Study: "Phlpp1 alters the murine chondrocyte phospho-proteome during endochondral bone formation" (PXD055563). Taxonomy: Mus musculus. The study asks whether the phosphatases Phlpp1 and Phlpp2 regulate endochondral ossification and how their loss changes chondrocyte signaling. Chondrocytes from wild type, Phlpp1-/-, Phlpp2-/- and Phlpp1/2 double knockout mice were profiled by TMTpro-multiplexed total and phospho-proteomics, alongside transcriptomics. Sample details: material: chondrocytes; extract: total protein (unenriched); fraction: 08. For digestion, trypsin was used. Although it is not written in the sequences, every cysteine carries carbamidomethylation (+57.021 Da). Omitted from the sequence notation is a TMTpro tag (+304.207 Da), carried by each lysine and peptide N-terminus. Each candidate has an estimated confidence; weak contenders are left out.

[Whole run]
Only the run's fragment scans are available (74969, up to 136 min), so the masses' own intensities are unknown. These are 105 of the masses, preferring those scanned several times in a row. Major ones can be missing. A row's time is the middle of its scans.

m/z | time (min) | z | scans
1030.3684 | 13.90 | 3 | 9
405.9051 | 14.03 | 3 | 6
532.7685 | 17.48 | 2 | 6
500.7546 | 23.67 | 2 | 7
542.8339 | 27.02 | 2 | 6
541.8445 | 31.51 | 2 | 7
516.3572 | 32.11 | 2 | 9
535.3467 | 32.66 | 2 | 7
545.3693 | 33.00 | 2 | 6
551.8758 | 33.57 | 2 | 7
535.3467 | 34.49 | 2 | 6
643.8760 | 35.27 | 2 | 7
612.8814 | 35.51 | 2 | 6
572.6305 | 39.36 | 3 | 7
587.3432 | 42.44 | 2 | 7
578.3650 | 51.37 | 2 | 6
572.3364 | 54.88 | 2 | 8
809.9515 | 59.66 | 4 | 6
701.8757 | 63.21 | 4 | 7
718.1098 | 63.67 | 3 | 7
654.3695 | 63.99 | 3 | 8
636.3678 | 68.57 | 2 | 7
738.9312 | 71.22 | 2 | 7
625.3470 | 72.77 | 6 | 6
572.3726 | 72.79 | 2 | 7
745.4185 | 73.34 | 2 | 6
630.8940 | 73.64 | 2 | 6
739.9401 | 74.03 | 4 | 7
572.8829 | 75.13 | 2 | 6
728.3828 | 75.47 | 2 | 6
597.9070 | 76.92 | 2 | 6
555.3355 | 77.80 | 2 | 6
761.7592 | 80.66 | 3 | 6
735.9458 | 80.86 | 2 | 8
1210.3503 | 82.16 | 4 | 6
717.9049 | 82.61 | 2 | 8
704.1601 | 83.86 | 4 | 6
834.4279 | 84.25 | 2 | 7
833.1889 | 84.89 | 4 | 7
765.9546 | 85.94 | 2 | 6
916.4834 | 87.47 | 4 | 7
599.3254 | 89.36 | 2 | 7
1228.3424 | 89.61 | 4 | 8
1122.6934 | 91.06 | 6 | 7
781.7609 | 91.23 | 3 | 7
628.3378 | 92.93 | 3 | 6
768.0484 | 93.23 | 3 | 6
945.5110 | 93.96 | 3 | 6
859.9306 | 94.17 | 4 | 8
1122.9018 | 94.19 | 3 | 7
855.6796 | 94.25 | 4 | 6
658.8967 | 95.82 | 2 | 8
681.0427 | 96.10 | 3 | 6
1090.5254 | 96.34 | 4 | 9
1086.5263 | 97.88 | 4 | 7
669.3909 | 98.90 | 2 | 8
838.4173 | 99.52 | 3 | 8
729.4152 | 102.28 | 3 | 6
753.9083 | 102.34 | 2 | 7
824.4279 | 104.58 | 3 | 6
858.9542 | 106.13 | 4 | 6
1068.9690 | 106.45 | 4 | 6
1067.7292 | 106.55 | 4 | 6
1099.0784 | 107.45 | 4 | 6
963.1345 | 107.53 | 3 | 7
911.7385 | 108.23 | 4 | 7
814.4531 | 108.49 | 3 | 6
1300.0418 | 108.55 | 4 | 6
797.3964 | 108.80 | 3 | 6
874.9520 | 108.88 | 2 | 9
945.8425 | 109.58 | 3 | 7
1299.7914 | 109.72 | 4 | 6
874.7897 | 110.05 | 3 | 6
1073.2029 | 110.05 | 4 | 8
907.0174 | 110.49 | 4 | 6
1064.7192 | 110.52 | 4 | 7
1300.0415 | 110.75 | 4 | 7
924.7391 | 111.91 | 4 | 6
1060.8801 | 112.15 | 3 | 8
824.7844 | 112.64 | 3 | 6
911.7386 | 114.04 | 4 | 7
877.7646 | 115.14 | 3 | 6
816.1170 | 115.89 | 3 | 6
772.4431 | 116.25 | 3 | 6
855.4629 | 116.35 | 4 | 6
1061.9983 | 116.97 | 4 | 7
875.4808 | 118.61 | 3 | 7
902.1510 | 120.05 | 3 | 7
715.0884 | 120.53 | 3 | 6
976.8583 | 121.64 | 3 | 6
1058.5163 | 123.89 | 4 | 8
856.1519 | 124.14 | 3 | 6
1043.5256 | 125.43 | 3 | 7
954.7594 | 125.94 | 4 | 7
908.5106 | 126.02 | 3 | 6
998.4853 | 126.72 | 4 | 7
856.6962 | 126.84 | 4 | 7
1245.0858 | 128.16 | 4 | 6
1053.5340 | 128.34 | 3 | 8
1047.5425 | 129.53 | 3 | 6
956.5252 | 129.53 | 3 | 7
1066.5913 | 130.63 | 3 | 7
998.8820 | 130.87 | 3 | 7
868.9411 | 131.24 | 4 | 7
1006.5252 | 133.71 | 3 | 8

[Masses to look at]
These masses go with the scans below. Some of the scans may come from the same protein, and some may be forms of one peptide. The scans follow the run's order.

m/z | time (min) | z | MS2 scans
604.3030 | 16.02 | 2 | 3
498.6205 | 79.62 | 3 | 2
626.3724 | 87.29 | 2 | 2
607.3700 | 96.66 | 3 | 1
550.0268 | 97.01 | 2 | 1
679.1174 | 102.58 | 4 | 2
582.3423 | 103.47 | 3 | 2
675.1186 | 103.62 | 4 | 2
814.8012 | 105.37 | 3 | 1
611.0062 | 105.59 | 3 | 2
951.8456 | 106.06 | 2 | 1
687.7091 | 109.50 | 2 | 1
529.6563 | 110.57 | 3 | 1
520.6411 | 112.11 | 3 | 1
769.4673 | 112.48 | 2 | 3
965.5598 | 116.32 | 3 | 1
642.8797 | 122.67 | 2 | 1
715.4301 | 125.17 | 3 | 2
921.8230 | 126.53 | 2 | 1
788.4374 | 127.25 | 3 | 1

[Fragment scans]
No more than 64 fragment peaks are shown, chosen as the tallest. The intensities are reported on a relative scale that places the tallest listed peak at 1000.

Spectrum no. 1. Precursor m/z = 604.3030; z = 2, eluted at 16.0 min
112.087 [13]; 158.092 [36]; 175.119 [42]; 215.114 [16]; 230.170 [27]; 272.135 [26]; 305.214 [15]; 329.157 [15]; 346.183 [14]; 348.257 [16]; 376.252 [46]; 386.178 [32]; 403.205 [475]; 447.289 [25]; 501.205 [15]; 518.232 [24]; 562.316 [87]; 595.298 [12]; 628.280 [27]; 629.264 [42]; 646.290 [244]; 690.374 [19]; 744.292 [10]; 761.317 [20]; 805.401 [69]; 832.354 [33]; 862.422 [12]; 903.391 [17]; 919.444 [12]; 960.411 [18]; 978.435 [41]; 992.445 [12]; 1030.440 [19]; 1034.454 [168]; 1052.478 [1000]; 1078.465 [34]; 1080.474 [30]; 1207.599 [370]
Candidate: AADQN[+0.9840]GGGGR
How sure: high
Source protein: Derlin-1 (Derl1, Q99J56)
Annotated peaks: R-NH3 immonium (112.087); y1-NH3 (158.092); y1 (175.119); y2-NH3 (215.114); y3-NH3 (272.135); cleaved tag (305.214); y4-NH3 (329.157); y4 (346.183); a1 (348.257); b1 (376.252); y5-NH3 (386.178); y5 (403.205); b2 (447.289); y6-NH3 (501.205); y6 (518.232); b3 (562.316); precursor-H2O++ (595.298); y7-NH3 (629.264); y7 (646.290); b4 (690.374); y8-NH3 (744.292); y8 (761.317); b5 (805.401); y9 (832.354); b6 (862.422); b7 (919.444); precursor (1207.599)

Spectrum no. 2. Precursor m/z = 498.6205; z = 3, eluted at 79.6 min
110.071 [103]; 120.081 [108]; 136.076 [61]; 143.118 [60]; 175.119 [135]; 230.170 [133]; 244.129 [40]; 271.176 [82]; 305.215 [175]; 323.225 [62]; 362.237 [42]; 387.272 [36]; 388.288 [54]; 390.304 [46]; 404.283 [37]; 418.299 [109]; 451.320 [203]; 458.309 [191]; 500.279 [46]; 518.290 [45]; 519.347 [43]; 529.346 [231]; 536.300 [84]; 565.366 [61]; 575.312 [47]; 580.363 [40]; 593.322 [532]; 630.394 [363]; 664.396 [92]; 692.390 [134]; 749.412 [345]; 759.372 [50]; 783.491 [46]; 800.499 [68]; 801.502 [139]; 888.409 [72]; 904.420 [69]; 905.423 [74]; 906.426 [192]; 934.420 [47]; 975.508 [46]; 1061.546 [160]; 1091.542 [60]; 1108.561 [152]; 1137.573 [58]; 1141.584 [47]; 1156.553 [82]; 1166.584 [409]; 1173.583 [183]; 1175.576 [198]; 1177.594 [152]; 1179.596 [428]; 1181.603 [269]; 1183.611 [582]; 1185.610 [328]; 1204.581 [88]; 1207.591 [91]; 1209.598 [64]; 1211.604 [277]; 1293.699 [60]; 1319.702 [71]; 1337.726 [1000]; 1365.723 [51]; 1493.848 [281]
Candidate: ITPFEEK, carrying a sodium ion in place of a proton (+21.982 Da) at an undetermined site
How sure: very low
Source protein: Malate dehydrogenase, mitochondrial (Mdh2, P08249), if the peptide is right
Annotated peaks: F immonium (120.081); cleaved tag (305.215); a1 (390.304); b1 (418.299); y1 (451.320); b2 (519.347); y2 (580.363); y5 (975.508); precursor (1493.848)

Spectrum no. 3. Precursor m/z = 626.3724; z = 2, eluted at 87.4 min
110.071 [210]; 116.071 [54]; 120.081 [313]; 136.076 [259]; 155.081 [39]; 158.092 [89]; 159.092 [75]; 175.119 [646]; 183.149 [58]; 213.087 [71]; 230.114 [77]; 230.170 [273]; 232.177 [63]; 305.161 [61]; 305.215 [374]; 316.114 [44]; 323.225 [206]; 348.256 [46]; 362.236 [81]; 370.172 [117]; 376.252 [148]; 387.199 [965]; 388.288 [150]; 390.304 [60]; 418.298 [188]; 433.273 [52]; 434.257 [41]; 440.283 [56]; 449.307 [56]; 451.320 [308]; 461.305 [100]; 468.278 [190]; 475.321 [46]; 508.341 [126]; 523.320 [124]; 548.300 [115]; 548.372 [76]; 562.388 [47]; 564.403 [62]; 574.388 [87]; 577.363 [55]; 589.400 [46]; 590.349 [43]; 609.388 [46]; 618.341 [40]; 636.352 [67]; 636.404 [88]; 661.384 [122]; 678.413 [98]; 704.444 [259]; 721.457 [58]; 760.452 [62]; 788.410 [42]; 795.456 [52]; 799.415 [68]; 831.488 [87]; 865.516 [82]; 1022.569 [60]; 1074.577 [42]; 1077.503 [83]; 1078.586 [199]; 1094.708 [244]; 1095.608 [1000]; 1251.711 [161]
Candidate: QDIVAVFR
How sure: high
Source protein: Large ribosomal subunit protein uL10m (Mrpl10, Q3TBW2)
Annotated peaks: F immonium (120.081); y1-NH3 (158.092); y1 (175.119); y2-NH3 (305.161); cleaved tag (305.215); b1 (433.273); b2 (548.300); b3 (661.384); y6 (704.444); b4 (760.452); b5 (831.488)

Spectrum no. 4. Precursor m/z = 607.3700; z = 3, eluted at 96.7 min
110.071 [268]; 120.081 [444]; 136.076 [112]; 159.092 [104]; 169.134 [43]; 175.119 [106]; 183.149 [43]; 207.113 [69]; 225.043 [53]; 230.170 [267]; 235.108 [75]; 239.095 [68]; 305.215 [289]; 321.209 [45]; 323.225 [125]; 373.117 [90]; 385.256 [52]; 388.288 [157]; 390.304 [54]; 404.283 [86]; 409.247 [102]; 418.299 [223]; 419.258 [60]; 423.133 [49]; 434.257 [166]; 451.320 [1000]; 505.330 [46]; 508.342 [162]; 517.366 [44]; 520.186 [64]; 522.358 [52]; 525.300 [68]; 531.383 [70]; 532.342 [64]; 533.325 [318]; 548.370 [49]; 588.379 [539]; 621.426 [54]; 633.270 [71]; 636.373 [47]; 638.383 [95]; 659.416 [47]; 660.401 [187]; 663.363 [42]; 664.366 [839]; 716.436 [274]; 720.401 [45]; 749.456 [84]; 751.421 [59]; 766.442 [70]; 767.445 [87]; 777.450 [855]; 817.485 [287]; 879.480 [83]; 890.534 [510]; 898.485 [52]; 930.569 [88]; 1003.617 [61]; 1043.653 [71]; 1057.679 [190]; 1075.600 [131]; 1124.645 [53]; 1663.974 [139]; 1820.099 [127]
Candidate: EVMILITGAHK
How sure: high
Source protein: Glucosamine-6-phosphate deaminase 1 (Gnpda1, O88958) (or a close relative)
Annotated peaks: H immonium (110.071); cleaved tag (305.215); y5++ (409.247); b1 (434.257); y1 (451.320); a2 (505.330); b2 (533.325); y2 (588.379); a3 (636.373); y3 (659.416); b3 (664.366); y4 (716.436); a4 (749.456); b4 (777.450); y5 (817.485); b5 (890.534); y6 (930.569); b6 (1003.617); y7 (1043.653); precursor (1820.099)

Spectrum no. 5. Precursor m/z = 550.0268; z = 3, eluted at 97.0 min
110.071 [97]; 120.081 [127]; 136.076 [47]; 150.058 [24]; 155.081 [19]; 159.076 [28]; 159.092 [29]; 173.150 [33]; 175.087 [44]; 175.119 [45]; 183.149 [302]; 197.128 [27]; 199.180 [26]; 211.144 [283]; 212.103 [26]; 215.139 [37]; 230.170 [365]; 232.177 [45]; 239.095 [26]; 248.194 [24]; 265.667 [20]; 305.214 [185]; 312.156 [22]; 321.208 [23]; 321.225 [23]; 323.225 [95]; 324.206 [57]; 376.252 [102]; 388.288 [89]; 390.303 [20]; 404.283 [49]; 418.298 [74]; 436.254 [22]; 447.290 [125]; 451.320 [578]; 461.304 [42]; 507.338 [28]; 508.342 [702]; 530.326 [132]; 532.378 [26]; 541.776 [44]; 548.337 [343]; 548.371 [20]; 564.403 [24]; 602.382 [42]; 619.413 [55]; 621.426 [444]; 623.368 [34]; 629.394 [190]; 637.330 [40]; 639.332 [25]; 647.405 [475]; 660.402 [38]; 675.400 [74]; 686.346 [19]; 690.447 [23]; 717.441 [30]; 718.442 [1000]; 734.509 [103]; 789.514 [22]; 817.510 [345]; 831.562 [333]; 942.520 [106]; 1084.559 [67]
Candidate: AATVAVPLIGK
How sure: high
Source protein: Derlin-1 (Derl1, Q99J56)
Annotated peaks: int. PL-CO (183.149); int. VP (197.128); int. PL (211.144); cleaved tag (305.214); b1 (376.252); b2 (447.290); y1 (451.320); y2 (508.342); b3-H2O (530.326); b3 (548.337); a4 (619.413); y3 (621.426); b4-H2O (629.394); b4 (647.405); a5 (690.447); b5 (718.442); y4 (734.509); a6 (789.514); b6 (817.510); y5 (831.562)

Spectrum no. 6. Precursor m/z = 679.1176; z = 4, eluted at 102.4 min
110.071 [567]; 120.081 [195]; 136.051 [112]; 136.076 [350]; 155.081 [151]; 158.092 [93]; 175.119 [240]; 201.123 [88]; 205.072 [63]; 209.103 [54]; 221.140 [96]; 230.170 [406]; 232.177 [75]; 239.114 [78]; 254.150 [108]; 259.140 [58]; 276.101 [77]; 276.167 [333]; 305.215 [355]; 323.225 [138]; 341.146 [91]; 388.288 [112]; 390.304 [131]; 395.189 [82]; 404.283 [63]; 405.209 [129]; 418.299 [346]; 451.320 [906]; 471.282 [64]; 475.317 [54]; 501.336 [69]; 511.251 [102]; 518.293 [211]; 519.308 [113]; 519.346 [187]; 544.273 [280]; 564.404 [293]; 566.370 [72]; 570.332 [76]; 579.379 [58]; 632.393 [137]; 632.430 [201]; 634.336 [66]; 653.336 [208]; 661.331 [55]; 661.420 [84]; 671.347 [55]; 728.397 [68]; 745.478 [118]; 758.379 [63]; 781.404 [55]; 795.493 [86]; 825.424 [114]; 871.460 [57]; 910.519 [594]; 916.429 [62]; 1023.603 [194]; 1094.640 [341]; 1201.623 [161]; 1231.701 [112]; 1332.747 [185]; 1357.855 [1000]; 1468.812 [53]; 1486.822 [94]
Candidate: LTLYDIAHTPGVAADLSH[+15.9949]IETR
How sure: fairly high
Source protein: Malate dehydrogenase, mitochondrial (Mdh2, P08249)
Annotated peaks: H immonium (110.071); Y immonium (136.076); int. PG (155.081); y1-NH3 (158.092); y1 (175.119); int. LS (201.123); int. AH (209.103); int. HT (239.114); int. PGV (254.150); y2-NH3 (259.140); y2 (276.167); cleaved tag (305.215); a1 (390.304); y3 (405.209); b1 (418.299); b2-H2O (501.336); int. PGVAAD (511.251); y4 (518.293); b2 (519.346); b3 (632.430); y5-H2O (653.336); y5 (671.347); y6 (758.379); b4 (795.493); y7 (871.460); b5 (910.519); b6 (1023.603); b7 (1094.640); b8 (1231.701); b9 (1332.747); b11-H2O (1468.812); b11 (1486.822)

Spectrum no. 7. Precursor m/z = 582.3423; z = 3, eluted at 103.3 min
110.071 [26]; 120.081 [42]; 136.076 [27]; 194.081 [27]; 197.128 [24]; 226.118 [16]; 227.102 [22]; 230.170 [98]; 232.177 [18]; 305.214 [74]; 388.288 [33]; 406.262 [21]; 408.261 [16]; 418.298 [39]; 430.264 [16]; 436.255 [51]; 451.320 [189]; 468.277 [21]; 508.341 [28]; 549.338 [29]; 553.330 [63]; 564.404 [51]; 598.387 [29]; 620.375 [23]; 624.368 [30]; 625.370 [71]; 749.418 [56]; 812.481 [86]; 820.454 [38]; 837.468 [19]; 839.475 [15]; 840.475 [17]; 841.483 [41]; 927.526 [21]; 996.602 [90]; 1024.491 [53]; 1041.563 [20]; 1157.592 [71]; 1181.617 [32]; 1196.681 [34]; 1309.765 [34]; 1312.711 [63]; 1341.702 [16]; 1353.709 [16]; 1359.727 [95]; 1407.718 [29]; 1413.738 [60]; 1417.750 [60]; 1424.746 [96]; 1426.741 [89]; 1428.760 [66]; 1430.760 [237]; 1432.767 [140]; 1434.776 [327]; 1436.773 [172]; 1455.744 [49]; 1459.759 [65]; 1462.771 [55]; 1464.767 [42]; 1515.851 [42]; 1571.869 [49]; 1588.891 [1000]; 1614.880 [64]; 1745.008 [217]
Candidate: MIAEAIPELK, carrying a sodium ion in place of a proton (+21.982 Da) at an undetermined site
How sure: fairly high
Source protein: Malate dehydrogenase, mitochondrial (Mdh2, P08249)
Annotated peaks: cleaved tag (305.214); a1 (408.261); b1 (436.255); y1 (451.320); b2 (549.338); y2 (564.404); b3 (620.375); b4 (749.418); y4 (812.481); b5 (820.454); y6 (996.602); b8 (1181.617); y8 (1196.681); y9 (1309.765); precursor (1745.008)

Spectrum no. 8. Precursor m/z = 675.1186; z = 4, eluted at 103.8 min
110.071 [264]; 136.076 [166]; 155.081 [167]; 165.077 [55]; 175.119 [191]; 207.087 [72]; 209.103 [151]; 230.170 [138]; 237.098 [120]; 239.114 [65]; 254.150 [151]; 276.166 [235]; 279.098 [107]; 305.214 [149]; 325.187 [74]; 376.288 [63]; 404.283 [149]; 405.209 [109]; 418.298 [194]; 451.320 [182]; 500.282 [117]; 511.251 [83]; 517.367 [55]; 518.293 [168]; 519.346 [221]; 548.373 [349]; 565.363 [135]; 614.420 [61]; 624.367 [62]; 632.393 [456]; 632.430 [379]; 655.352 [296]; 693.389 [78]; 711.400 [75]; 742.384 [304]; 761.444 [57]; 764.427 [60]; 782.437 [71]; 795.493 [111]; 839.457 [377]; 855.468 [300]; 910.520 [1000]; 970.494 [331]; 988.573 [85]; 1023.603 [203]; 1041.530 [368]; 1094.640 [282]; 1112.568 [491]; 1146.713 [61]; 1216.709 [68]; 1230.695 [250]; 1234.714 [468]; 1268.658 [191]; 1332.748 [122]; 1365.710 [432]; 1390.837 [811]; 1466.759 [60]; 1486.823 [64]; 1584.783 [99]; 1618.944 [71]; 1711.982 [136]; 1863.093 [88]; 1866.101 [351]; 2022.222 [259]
Against scan 6, this peptide measures about 16.00 Da lighter. Recurring here: scan 6's b6, b7, b9, b11, y1, y2, y3 and y4. Moved by the same mass: scan 6's y5 to 655.352, y6 to 742.384, y7 to 855.468.
Candidate: LTLYDIAHTPGVAADLSHIETR
How sure: high
Source protein: Malate dehydrogenase, mitochondrial (Mdh2, P08249)
Annotated peaks: H immonium (110.071); Y immonium (136.076); int. PG (155.081); y1 (175.119); int. AH (209.103); int. HT (239.114); int. PGV (254.150); y2 (276.166); int. YD (279.098); cleaved tag (305.214); int. PGVA (325.187); y3 (405.209); b1 (418.298); y4-H2O (500.282); int. PGVAAD (511.251); y4 (518.293); b2 (519.346); b3-H2O (614.420); b3 (632.430); y5 (655.352); y6 (742.384); b4 (795.493); y7 (855.468); b5 (910.520); y8 (970.494); b6 (1023.603); y9 (1041.530); b7 (1094.640); y10 (1112.568); y12 (1268.658); b9 (1332.748); y13 (1365.710); y14 (1466.759); b11 (1486.823)

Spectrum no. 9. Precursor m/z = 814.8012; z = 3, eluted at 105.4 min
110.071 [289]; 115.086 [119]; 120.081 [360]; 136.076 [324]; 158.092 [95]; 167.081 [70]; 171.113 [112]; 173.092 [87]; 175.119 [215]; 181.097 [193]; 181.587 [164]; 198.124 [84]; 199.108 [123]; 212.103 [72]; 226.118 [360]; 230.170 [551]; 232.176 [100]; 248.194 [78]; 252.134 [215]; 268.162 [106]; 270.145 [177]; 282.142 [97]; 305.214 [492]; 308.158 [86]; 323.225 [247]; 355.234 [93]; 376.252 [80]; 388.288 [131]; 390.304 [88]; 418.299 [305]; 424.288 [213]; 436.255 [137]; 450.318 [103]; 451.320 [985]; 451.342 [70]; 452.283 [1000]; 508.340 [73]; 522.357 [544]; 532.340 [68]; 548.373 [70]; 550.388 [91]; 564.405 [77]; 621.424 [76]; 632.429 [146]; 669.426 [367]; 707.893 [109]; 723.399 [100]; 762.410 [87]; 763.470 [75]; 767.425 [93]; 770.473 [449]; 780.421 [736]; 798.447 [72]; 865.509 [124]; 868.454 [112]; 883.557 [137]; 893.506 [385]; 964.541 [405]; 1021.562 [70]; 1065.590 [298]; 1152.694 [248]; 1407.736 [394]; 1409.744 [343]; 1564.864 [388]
Candidate: FPSSGLATPQPTALTFAK
How sure: high
Source protein: Lipid droplet-regulating VLDL assembly factor AUP1 (Aup1, P70295)
Annotated peaks: F immonium (120.081); int. GL (171.113); int. AT (173.092); int. TP-H2O (181.097); int. PQ-CO (198.124); int. TP (199.108); int. PQ (226.118); int. ATP-H2O (252.134); int. ATP (270.145); cleaved tag (305.214); a1 (424.288); y1 (451.320); b1 (452.283); y2 (522.357); y3 (669.426); b4 (723.399); b5-H2O (762.410); y4 (770.473); b5 (780.421); a6 (865.509); y5 (883.557); b6 (893.506); b7 (964.541); b8 (1065.590); y8 (1152.694)

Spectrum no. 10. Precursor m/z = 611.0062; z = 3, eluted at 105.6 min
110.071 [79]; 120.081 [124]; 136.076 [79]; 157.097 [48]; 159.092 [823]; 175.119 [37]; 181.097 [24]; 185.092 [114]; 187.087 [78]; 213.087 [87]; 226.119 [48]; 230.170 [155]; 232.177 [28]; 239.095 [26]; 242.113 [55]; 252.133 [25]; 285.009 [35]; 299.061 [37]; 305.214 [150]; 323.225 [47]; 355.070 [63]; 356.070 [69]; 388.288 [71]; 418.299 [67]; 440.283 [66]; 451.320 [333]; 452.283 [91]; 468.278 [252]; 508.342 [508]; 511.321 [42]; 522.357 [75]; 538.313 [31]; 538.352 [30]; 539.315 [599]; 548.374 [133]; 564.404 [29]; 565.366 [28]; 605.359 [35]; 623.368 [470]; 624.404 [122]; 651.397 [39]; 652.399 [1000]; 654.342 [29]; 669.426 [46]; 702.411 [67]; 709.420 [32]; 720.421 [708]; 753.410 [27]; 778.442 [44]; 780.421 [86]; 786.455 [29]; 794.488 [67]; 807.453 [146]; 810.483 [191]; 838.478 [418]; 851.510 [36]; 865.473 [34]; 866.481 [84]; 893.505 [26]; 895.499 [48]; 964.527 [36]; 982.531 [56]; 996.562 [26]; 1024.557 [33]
Candidate: YALWWSPDGK
How sure: high
Source protein: Prolyl endopeptidase FAP (Fap, P97321)
Annotated peaks: Y immonium (136.076); int. SP-CO (157.097); W immonium (159.092); int. SP (185.092); int. PD (213.087); cleaved tag (305.214); a1 (440.283); y1 (451.320); b1 (468.278); y2 (508.342); a2 (511.321); b2 (539.315); y3-H2O (605.359); y3 (623.368); a3 (624.404); b3 (652.399); y4-H2O (702.411); y4 (720.421); y5 (807.453); a4 (810.483); b4 (838.478); a5 (996.562); b5 (1024.557)

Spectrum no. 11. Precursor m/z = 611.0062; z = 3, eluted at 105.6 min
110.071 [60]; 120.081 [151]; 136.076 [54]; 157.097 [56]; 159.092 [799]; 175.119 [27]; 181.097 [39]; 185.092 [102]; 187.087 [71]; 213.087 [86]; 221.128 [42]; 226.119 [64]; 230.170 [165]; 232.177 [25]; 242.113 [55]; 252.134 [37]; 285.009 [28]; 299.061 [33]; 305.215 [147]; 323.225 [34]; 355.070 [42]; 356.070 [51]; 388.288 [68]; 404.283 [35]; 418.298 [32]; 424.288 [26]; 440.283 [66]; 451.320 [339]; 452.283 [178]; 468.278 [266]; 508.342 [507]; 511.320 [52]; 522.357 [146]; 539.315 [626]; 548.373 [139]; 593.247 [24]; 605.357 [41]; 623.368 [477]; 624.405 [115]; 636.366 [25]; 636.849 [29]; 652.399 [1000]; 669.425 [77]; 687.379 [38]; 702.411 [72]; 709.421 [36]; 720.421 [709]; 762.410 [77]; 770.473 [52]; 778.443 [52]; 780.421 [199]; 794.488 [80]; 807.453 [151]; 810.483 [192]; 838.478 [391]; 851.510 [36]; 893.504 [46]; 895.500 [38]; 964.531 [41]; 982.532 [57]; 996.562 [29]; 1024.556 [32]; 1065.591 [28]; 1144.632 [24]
Same precursor as scan 10 and at about the same time. Recurring here: scan 10's b3, b4, b5, y1, y2, y3, y4 and y5.
Candidate: YALWWSPDGK
How sure: high
Source protein: Prolyl endopeptidase FAP (Fap, P97321)
Annotated peaks: Y immonium (136.076); int. SP-CO (157.097); W immonium (159.092); int. SP (185.092); int. PD (213.087); cleaved tag (305.215); a1 (440.283); y1 (451.320); b1 (468.278); y2 (508.342); a2 (511.320); b2 (539.315); y3-H2O (605.357); y3 (623.368); a3 (624.405); b3 (652.399); y4-H2O (702.411); y4 (720.421); y5 (807.453); a4 (810.483); b4 (838.478); a5 (996.562); b5 (1024.556)

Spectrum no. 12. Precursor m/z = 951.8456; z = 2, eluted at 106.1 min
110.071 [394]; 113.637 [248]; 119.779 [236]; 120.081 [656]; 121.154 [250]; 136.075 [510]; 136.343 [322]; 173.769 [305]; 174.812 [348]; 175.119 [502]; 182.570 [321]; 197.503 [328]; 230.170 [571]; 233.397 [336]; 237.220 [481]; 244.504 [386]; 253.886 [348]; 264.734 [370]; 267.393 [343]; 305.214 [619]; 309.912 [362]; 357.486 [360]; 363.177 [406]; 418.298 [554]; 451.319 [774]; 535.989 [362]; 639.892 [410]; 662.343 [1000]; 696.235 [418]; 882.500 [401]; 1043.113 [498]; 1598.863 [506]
Candidate: unidentified

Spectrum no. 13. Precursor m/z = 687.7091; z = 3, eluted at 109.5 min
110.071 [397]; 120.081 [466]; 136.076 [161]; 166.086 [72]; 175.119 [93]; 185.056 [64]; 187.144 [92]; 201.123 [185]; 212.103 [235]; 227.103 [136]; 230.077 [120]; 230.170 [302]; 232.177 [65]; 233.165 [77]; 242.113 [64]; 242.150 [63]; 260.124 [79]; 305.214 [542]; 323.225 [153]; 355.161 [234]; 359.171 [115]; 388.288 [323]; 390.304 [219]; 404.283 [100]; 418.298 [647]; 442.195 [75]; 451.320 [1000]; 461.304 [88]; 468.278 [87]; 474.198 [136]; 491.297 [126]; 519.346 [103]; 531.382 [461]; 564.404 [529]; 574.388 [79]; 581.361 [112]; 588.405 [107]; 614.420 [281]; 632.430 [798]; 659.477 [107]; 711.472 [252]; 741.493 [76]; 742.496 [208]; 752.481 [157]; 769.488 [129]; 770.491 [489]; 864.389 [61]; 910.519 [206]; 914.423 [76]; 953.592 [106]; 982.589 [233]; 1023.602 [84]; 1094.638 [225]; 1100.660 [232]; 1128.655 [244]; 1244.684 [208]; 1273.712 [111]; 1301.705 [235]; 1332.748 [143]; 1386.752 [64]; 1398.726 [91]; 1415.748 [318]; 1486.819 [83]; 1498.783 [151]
Compared with scan 8, the neutral mass is about 636.34 Da lighter. The peaks in common include scan 8's b1, b2, b3, b5, b6, b7, b9 and b11.
Candidate: LTLYDIAHTPGVAADLS
How sure: high
Source protein: Malate dehydrogenase, mitochondrial (Mdh2, P08249)
Annotated peaks: H immonium (110.071); Y immonium (136.076); y2-H2O (201.123); int. VAA (242.150); cleaved tag (305.214); a1 (390.304); b1 (418.298); b2 (519.346); b3-H2O (614.420); b3 (632.430); b5 (910.519); b6 (1023.602); b7 (1094.638); b9 (1332.748); b11 (1486.819)

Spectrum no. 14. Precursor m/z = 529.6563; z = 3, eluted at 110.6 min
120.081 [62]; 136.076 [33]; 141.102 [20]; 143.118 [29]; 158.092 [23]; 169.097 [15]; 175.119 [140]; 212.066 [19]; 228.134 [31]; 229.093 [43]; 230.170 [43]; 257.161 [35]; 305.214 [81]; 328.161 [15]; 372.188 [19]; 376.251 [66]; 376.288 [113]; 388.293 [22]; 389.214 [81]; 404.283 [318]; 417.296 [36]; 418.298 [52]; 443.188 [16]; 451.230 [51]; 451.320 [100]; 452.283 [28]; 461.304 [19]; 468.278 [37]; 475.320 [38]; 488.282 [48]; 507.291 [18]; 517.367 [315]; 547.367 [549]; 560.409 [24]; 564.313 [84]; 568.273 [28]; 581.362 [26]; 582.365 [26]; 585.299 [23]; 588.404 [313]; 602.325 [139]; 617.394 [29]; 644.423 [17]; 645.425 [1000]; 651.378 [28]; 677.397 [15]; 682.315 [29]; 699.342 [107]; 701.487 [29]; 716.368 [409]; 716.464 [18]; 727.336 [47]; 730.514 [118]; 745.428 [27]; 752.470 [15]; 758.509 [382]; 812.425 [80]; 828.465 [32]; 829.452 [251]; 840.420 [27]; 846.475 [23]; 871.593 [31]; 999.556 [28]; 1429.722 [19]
Candidate: VLAGILNNVDVR
How sure: high
Source protein: Carbohydrate sulfotransferase 14 (Chst14, Q80V53)
Annotated peaks: y1-NH3 (158.092); y1 (175.119); int. LN (228.134); int. NN (229.093); y2-NH3 (257.161); cleaved tag (305.214); int. NNV (328.161); y3-NH3 (372.188); a1 (376.288); y3 (389.214); b1 (404.283); int. NNVD (443.188); y4 (488.282); b2 (517.367); a3 (560.409); y5-NH3 (585.299); b3 (588.404); y5 (602.325); b4 (645.425); y6-NH3 (699.342); y6 (716.368); a5 (730.514); b5 (758.509); y7-NH3 (812.425); y7 (829.452); b6 (871.593); y9 (999.556)

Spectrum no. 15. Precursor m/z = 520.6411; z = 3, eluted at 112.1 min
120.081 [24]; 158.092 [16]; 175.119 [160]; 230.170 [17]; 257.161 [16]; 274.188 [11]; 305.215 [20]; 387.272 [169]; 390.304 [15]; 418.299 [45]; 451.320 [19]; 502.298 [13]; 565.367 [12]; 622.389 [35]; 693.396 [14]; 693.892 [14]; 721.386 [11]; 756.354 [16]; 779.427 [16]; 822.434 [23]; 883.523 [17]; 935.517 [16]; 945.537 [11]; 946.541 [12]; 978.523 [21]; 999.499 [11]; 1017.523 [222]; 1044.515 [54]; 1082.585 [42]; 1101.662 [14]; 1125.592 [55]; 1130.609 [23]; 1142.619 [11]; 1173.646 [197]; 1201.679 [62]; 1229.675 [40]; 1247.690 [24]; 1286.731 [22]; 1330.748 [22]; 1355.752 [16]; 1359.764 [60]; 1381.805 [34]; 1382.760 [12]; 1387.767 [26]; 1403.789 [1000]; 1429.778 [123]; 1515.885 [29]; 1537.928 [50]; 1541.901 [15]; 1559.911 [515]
Candidate: no confident match

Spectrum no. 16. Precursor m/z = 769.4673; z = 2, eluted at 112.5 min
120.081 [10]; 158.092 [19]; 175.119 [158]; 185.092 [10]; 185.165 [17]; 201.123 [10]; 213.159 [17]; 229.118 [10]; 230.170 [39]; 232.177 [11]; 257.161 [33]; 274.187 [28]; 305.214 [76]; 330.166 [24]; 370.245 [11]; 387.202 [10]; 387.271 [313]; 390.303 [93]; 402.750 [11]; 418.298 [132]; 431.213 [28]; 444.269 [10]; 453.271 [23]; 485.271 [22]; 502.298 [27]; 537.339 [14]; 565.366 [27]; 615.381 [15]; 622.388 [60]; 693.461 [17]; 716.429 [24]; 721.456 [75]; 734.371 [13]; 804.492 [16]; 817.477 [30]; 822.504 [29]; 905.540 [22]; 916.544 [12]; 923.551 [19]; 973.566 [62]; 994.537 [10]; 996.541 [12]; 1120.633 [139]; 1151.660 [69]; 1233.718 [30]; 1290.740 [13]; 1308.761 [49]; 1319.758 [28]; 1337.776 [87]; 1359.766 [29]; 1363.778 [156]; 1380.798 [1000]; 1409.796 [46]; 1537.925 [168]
Candidate: IFGVTTLDIVR
How sure: high
Source protein: Malate dehydrogenase, mitochondrial (Mdh2, P08249)
Annotated peaks: F immonium (120.081); y1-NH3 (158.092); y1 (175.119); int. IV-CO (185.165); int. VT (201.123); int. IV (213.159); int. LD (229.118); y2-NH3 (257.161); y2 (274.187); cleaved tag (305.214); int. TLD (330.166); y3-NH3 (370.245); y3 (387.271); a1 (390.303); b1 (418.298); int. TTLD (431.213); y4-NH3 (485.271); y4 (502.298); b2 (565.366); y5 (615.381); b3 (622.388); a4 (693.461); y6 (716.429); b4 (721.456); b5-H2O (804.492); y7 (817.477); b5 (822.504); b6-H2O (905.540); y8 (916.544); b6 (923.551); y9 (973.566); y10 (1120.633); b8 (1151.660); precursor (1537.925)

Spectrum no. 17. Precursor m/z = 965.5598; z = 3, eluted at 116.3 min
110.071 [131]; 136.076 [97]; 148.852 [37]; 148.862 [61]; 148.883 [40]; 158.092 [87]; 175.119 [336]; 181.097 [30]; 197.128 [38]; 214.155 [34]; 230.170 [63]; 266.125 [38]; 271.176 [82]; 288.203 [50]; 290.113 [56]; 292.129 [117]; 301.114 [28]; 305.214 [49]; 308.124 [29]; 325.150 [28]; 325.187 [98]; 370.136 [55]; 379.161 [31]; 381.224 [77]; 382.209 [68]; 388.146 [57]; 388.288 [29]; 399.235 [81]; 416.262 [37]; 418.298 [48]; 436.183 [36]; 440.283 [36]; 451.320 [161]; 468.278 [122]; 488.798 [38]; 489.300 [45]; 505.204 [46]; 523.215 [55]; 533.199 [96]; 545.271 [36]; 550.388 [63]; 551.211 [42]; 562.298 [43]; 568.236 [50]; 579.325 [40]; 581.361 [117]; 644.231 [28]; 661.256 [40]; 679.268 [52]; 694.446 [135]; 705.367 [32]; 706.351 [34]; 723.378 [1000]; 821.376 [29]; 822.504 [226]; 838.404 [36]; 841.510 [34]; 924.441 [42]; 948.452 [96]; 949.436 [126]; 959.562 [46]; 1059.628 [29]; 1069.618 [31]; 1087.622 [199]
Candidate: YLLQHQPVQLTSLLDQYVK
How sure: high
Source protein: Large ribosomal subunit protein uL10m (Mrpl10, Q3TBW2)
Annotated peaks: H immonium (110.071); Y immonium (136.076); cleaved tag (305.214); int. QPV (325.187); a1 (440.283); y1 (451.320); b1 (468.278); y2 (550.388); b2 (581.361); b3 (694.446); b4 (822.504); y4 (841.510); b5 (959.562); a6 (1059.628); y6 (1069.618); b6 (1087.622)

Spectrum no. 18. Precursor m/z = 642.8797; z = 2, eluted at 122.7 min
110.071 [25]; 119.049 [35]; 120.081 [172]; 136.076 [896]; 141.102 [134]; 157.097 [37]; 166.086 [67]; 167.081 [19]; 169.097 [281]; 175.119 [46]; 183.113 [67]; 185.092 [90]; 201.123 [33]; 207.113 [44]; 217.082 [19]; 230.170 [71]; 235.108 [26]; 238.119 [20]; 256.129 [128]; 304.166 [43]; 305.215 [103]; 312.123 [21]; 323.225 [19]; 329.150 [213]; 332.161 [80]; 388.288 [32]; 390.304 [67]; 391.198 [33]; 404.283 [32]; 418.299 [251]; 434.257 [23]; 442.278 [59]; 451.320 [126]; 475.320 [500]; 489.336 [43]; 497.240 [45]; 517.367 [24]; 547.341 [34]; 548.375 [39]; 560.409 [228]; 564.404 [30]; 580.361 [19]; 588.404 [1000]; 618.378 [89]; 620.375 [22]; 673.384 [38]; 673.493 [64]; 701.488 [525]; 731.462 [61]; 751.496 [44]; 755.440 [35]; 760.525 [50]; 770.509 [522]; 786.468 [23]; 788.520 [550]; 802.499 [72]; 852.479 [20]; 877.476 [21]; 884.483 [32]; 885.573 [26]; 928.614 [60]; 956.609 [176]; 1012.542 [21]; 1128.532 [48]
Candidate: LGIISPAYF
How sure: high
Source protein: Derlin-1 (Derl1, Q99J56)
Annotated peaks: F immonium (120.081); Y immonium (136.076); int. PA-CO (141.102); int. SP-CO (157.097); y1 (166.086); int. SP-H2O (167.081); int. PA (169.097); int. IS-H2O (183.113); int. SP (185.092); int. IS (201.123); int. AY-CO (207.113); int. AY (235.108); int. SPA-H2O (238.119); int. SPA (256.129); cleaved tag (305.215); y2 (329.150); int. PAY (332.161); a1 (390.304); b1 (418.299); b2 (475.320); y4 (497.240); a3 (560.409); b3 (588.404); a4 (673.493); b4 (701.488); a5 (760.525); b5-H2O (770.509); b5 (788.520); b6 (885.573); a7 (928.614); b7 (956.609)

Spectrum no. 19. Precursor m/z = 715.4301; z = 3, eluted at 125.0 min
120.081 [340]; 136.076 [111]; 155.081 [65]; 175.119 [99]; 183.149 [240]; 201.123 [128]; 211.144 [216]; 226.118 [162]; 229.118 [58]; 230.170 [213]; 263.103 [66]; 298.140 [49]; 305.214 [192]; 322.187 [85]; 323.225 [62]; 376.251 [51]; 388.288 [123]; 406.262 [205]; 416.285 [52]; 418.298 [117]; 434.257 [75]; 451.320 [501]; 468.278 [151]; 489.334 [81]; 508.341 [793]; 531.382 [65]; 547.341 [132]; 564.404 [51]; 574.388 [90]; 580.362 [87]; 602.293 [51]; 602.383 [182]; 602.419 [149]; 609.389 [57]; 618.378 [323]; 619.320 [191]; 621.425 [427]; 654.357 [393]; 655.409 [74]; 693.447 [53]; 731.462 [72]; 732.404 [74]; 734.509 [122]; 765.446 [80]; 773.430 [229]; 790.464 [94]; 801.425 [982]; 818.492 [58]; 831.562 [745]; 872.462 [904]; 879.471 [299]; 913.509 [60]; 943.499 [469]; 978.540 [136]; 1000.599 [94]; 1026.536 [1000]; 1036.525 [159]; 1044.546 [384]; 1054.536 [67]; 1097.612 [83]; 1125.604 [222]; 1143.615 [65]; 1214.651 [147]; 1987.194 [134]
Against scan 5, this peptide measures about 496.21 Da heavier. Shared peaks include scan 5's y1, y2, y3, y4 and y5. Moved by the same mass: that scan's b1 to 872.462 (b4 here), b2 to 943.499 (b5 here), b3 to 1044.546 (b6 here), b4 to 1143.615 (b7 here), b5 to 1214.651 (b8 here).
Candidate: YWFAATVAVPLIGK
How sure: high
Source protein: Derlin-1 (Derl1, Q99J56)
Annotated peaks: F immonium (120.081); Y immonium (136.076); int. PL-CO (183.149); int. TV (201.123); int. PL (211.144); cleaved tag (305.214); y5++ (416.285); y1 (451.320); b1 (468.278); y2 (508.341); y3 (621.425); b2 (654.357); y4 (734.509); a3 (773.430); b3 (801.425); y5 (831.562); b4 (872.462); b5 (943.499); b6-H2O (1026.536); b6 (1044.546); b7-H2O (1125.604); b7 (1143.615); b8 (1214.651)

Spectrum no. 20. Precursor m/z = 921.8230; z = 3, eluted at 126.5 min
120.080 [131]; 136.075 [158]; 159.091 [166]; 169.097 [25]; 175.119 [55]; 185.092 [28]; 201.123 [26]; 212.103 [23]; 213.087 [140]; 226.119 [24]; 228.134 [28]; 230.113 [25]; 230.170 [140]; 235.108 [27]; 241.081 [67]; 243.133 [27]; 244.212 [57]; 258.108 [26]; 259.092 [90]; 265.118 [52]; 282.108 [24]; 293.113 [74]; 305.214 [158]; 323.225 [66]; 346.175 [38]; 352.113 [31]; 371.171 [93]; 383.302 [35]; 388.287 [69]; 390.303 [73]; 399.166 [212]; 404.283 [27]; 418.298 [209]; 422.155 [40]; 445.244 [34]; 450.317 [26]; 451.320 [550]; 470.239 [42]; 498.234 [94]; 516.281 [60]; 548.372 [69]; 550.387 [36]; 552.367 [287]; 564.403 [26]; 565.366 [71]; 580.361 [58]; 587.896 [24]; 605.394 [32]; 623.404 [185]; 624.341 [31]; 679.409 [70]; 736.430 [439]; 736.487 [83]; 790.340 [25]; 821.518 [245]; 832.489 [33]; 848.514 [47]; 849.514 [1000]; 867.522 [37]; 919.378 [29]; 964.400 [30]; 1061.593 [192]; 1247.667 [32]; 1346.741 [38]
Candidate: IFNGIPDWVYEEEMLATK
How sure: high
Source protein: Prolyl endopeptidase FAP (Fap, P97321)
Annotated peaks: F immonium (120.080); Y immonium (136.075); W immonium (159.091); int. PD-CO (185.092); int. PD (213.087); int. EE-H2O (241.081); int. EE (259.092); int. YE-CO (265.118); int. YE (293.113); cleaved tag (305.214); a1 (390.303); int. PDW (399.166); b1 (418.298); int. YEE (422.155); y1 (451.320); int. PDWV (498.234); y2 (552.367); b2 (565.366); y3-H2O (605.394); y3 (623.404); b3 (679.409); b4 (736.430); y4 (736.487); int. PDWVYE (790.340); a5 (821.518); b5-NH3 (832.489); b5 (849.514); y5 (867.522); b7 (1061.593); b8 (1247.667); b9 (1346.741)

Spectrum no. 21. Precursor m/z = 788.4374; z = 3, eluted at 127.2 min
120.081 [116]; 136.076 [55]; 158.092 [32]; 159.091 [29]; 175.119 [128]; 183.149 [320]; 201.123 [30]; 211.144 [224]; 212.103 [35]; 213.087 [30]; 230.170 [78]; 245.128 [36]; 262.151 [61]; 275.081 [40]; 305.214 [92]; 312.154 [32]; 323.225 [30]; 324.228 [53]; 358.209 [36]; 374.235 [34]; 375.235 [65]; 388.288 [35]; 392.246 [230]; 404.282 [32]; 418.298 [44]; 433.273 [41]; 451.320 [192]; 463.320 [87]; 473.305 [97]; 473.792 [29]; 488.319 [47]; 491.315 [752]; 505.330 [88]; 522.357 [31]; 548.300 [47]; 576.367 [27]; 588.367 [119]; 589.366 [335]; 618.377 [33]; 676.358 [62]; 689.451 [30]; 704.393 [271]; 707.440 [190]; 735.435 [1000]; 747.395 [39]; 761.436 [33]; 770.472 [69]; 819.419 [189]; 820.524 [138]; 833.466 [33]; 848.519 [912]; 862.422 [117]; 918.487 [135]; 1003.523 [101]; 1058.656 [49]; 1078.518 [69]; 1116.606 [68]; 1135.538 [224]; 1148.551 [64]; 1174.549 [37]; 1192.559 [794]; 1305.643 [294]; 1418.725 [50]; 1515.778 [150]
Candidate: SVPFLPLLGGCVDDTILSR
How sure: high
Source protein: Large ribosomal subunit protein uL10m (Mrpl10, Q3TBW2)
Annotated peaks: F immonium (120.081); y1-NH3 (158.092); y1 (175.119); int. LP-CO (183.149); int. LS (201.123); int. LP (211.144); int. PF (245.128); y2 (262.151); int. GGC (275.081); cleaved tag (305.214); int. LPL (324.228); y3-NH3 (358.209); y3 (375.235); b1 (392.246); a2 (463.320); b2-H2O (473.305); y4 (488.319); b2 (491.315); b3 (588.367); y5 (589.366); y6 (704.393); a4 (707.440); b4 (735.435); y7 (819.419); a5 (820.524); b5 (848.519); y8 (918.487); b7 (1058.656); y9 (1078.518); y10 (1135.538); y11-H2O (1174.549); y11 (1192.559); y12 (1305.643); y13 (1418.725); y14 (1515.778)
Likely interfering peptide: GADQADVADVLGTALEELNR (3+), giving b2 (433.273); b3 (548.300); b4 (676.358); b5 (747.395); b6 (862.422)

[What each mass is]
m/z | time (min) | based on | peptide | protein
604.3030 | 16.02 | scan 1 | AADQN[+0.9840]GGGGR | Derl1
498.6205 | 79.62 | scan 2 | ITPFEEK + a sodium ion in place of a proton (+21.982 Da) (site open) (only a guess) | Mdh2, if the peptide is right
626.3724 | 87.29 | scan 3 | QDIVAVFR | Mrpl10
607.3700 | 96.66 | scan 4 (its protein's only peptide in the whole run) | EVMILITGAHK | Gnpda1 (or a close relative) (rests on one peptide)
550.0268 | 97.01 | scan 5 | AATVAVPLIGK | Derl1
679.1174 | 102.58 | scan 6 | LTLYDIAHTPGVAADLSH[+15.9949]IETR | Mdh2
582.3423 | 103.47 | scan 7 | MIAEAIPELK, carrying a sodium ion in place of a proton (+21.982 Da) at an undetermined site | Mdh2
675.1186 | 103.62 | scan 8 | LTLYDIAHTPGVAADLSHIETR | Mdh2
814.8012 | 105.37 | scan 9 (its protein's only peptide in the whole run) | FPSSGLATPQPTALTFAK | Aup1 (rests on one peptide)
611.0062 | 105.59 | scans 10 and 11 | YALWWSPDGK | Fap
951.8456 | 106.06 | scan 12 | unknown | -
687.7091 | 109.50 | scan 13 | LTLYDIAHTPGVAADLS | Mdh2
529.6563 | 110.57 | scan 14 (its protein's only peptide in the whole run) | VLAGILNNVDVR | Chst14 (rests on one peptide)
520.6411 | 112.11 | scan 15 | unknown | -
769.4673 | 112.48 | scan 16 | IFGVTTLDIVR | Mdh2
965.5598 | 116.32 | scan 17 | YLLQHQPVQLTSLLDQYVK | Mrpl10
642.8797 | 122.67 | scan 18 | LGIISPAYF | Derl1
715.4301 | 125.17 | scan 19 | YWFAATVAVPLIGK | Derl1
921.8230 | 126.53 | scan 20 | IFNGIPDWVYEEEMLATK | Fap
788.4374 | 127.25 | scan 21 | SVPFLPLLGGCVDDTILSR | Mrpl10

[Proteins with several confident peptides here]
- Scans 1, 5, 18 and 19: 4 peptides of Derlin-1 (Derl1, Q99J56). These scans cover residues 17-39 and 230-239 of its 251 residues.
- Scans 3, 17 and 21: 3 peptides of Large ribosomal subunit protein uL10m (Mrpl10, Q3TBW2). These scans cover residues 84-91, 170-188 and 220-238 of its 262 residues.
- Scans 6, 7, 8, 13 and 16: 4 peptides of Malate dehydrogenase, mitochondrial (Mdh2, P08249). These scans cover residues 53-74, 166-176 and 315-324 of its 338 residues. Scan 2 may belong here too.
- Scans 10, 11 and 20: 2 peptides of Prolyl endopeptidase FAP (Fap, P97321). These scans cover residues 192-219 of its 761 residues.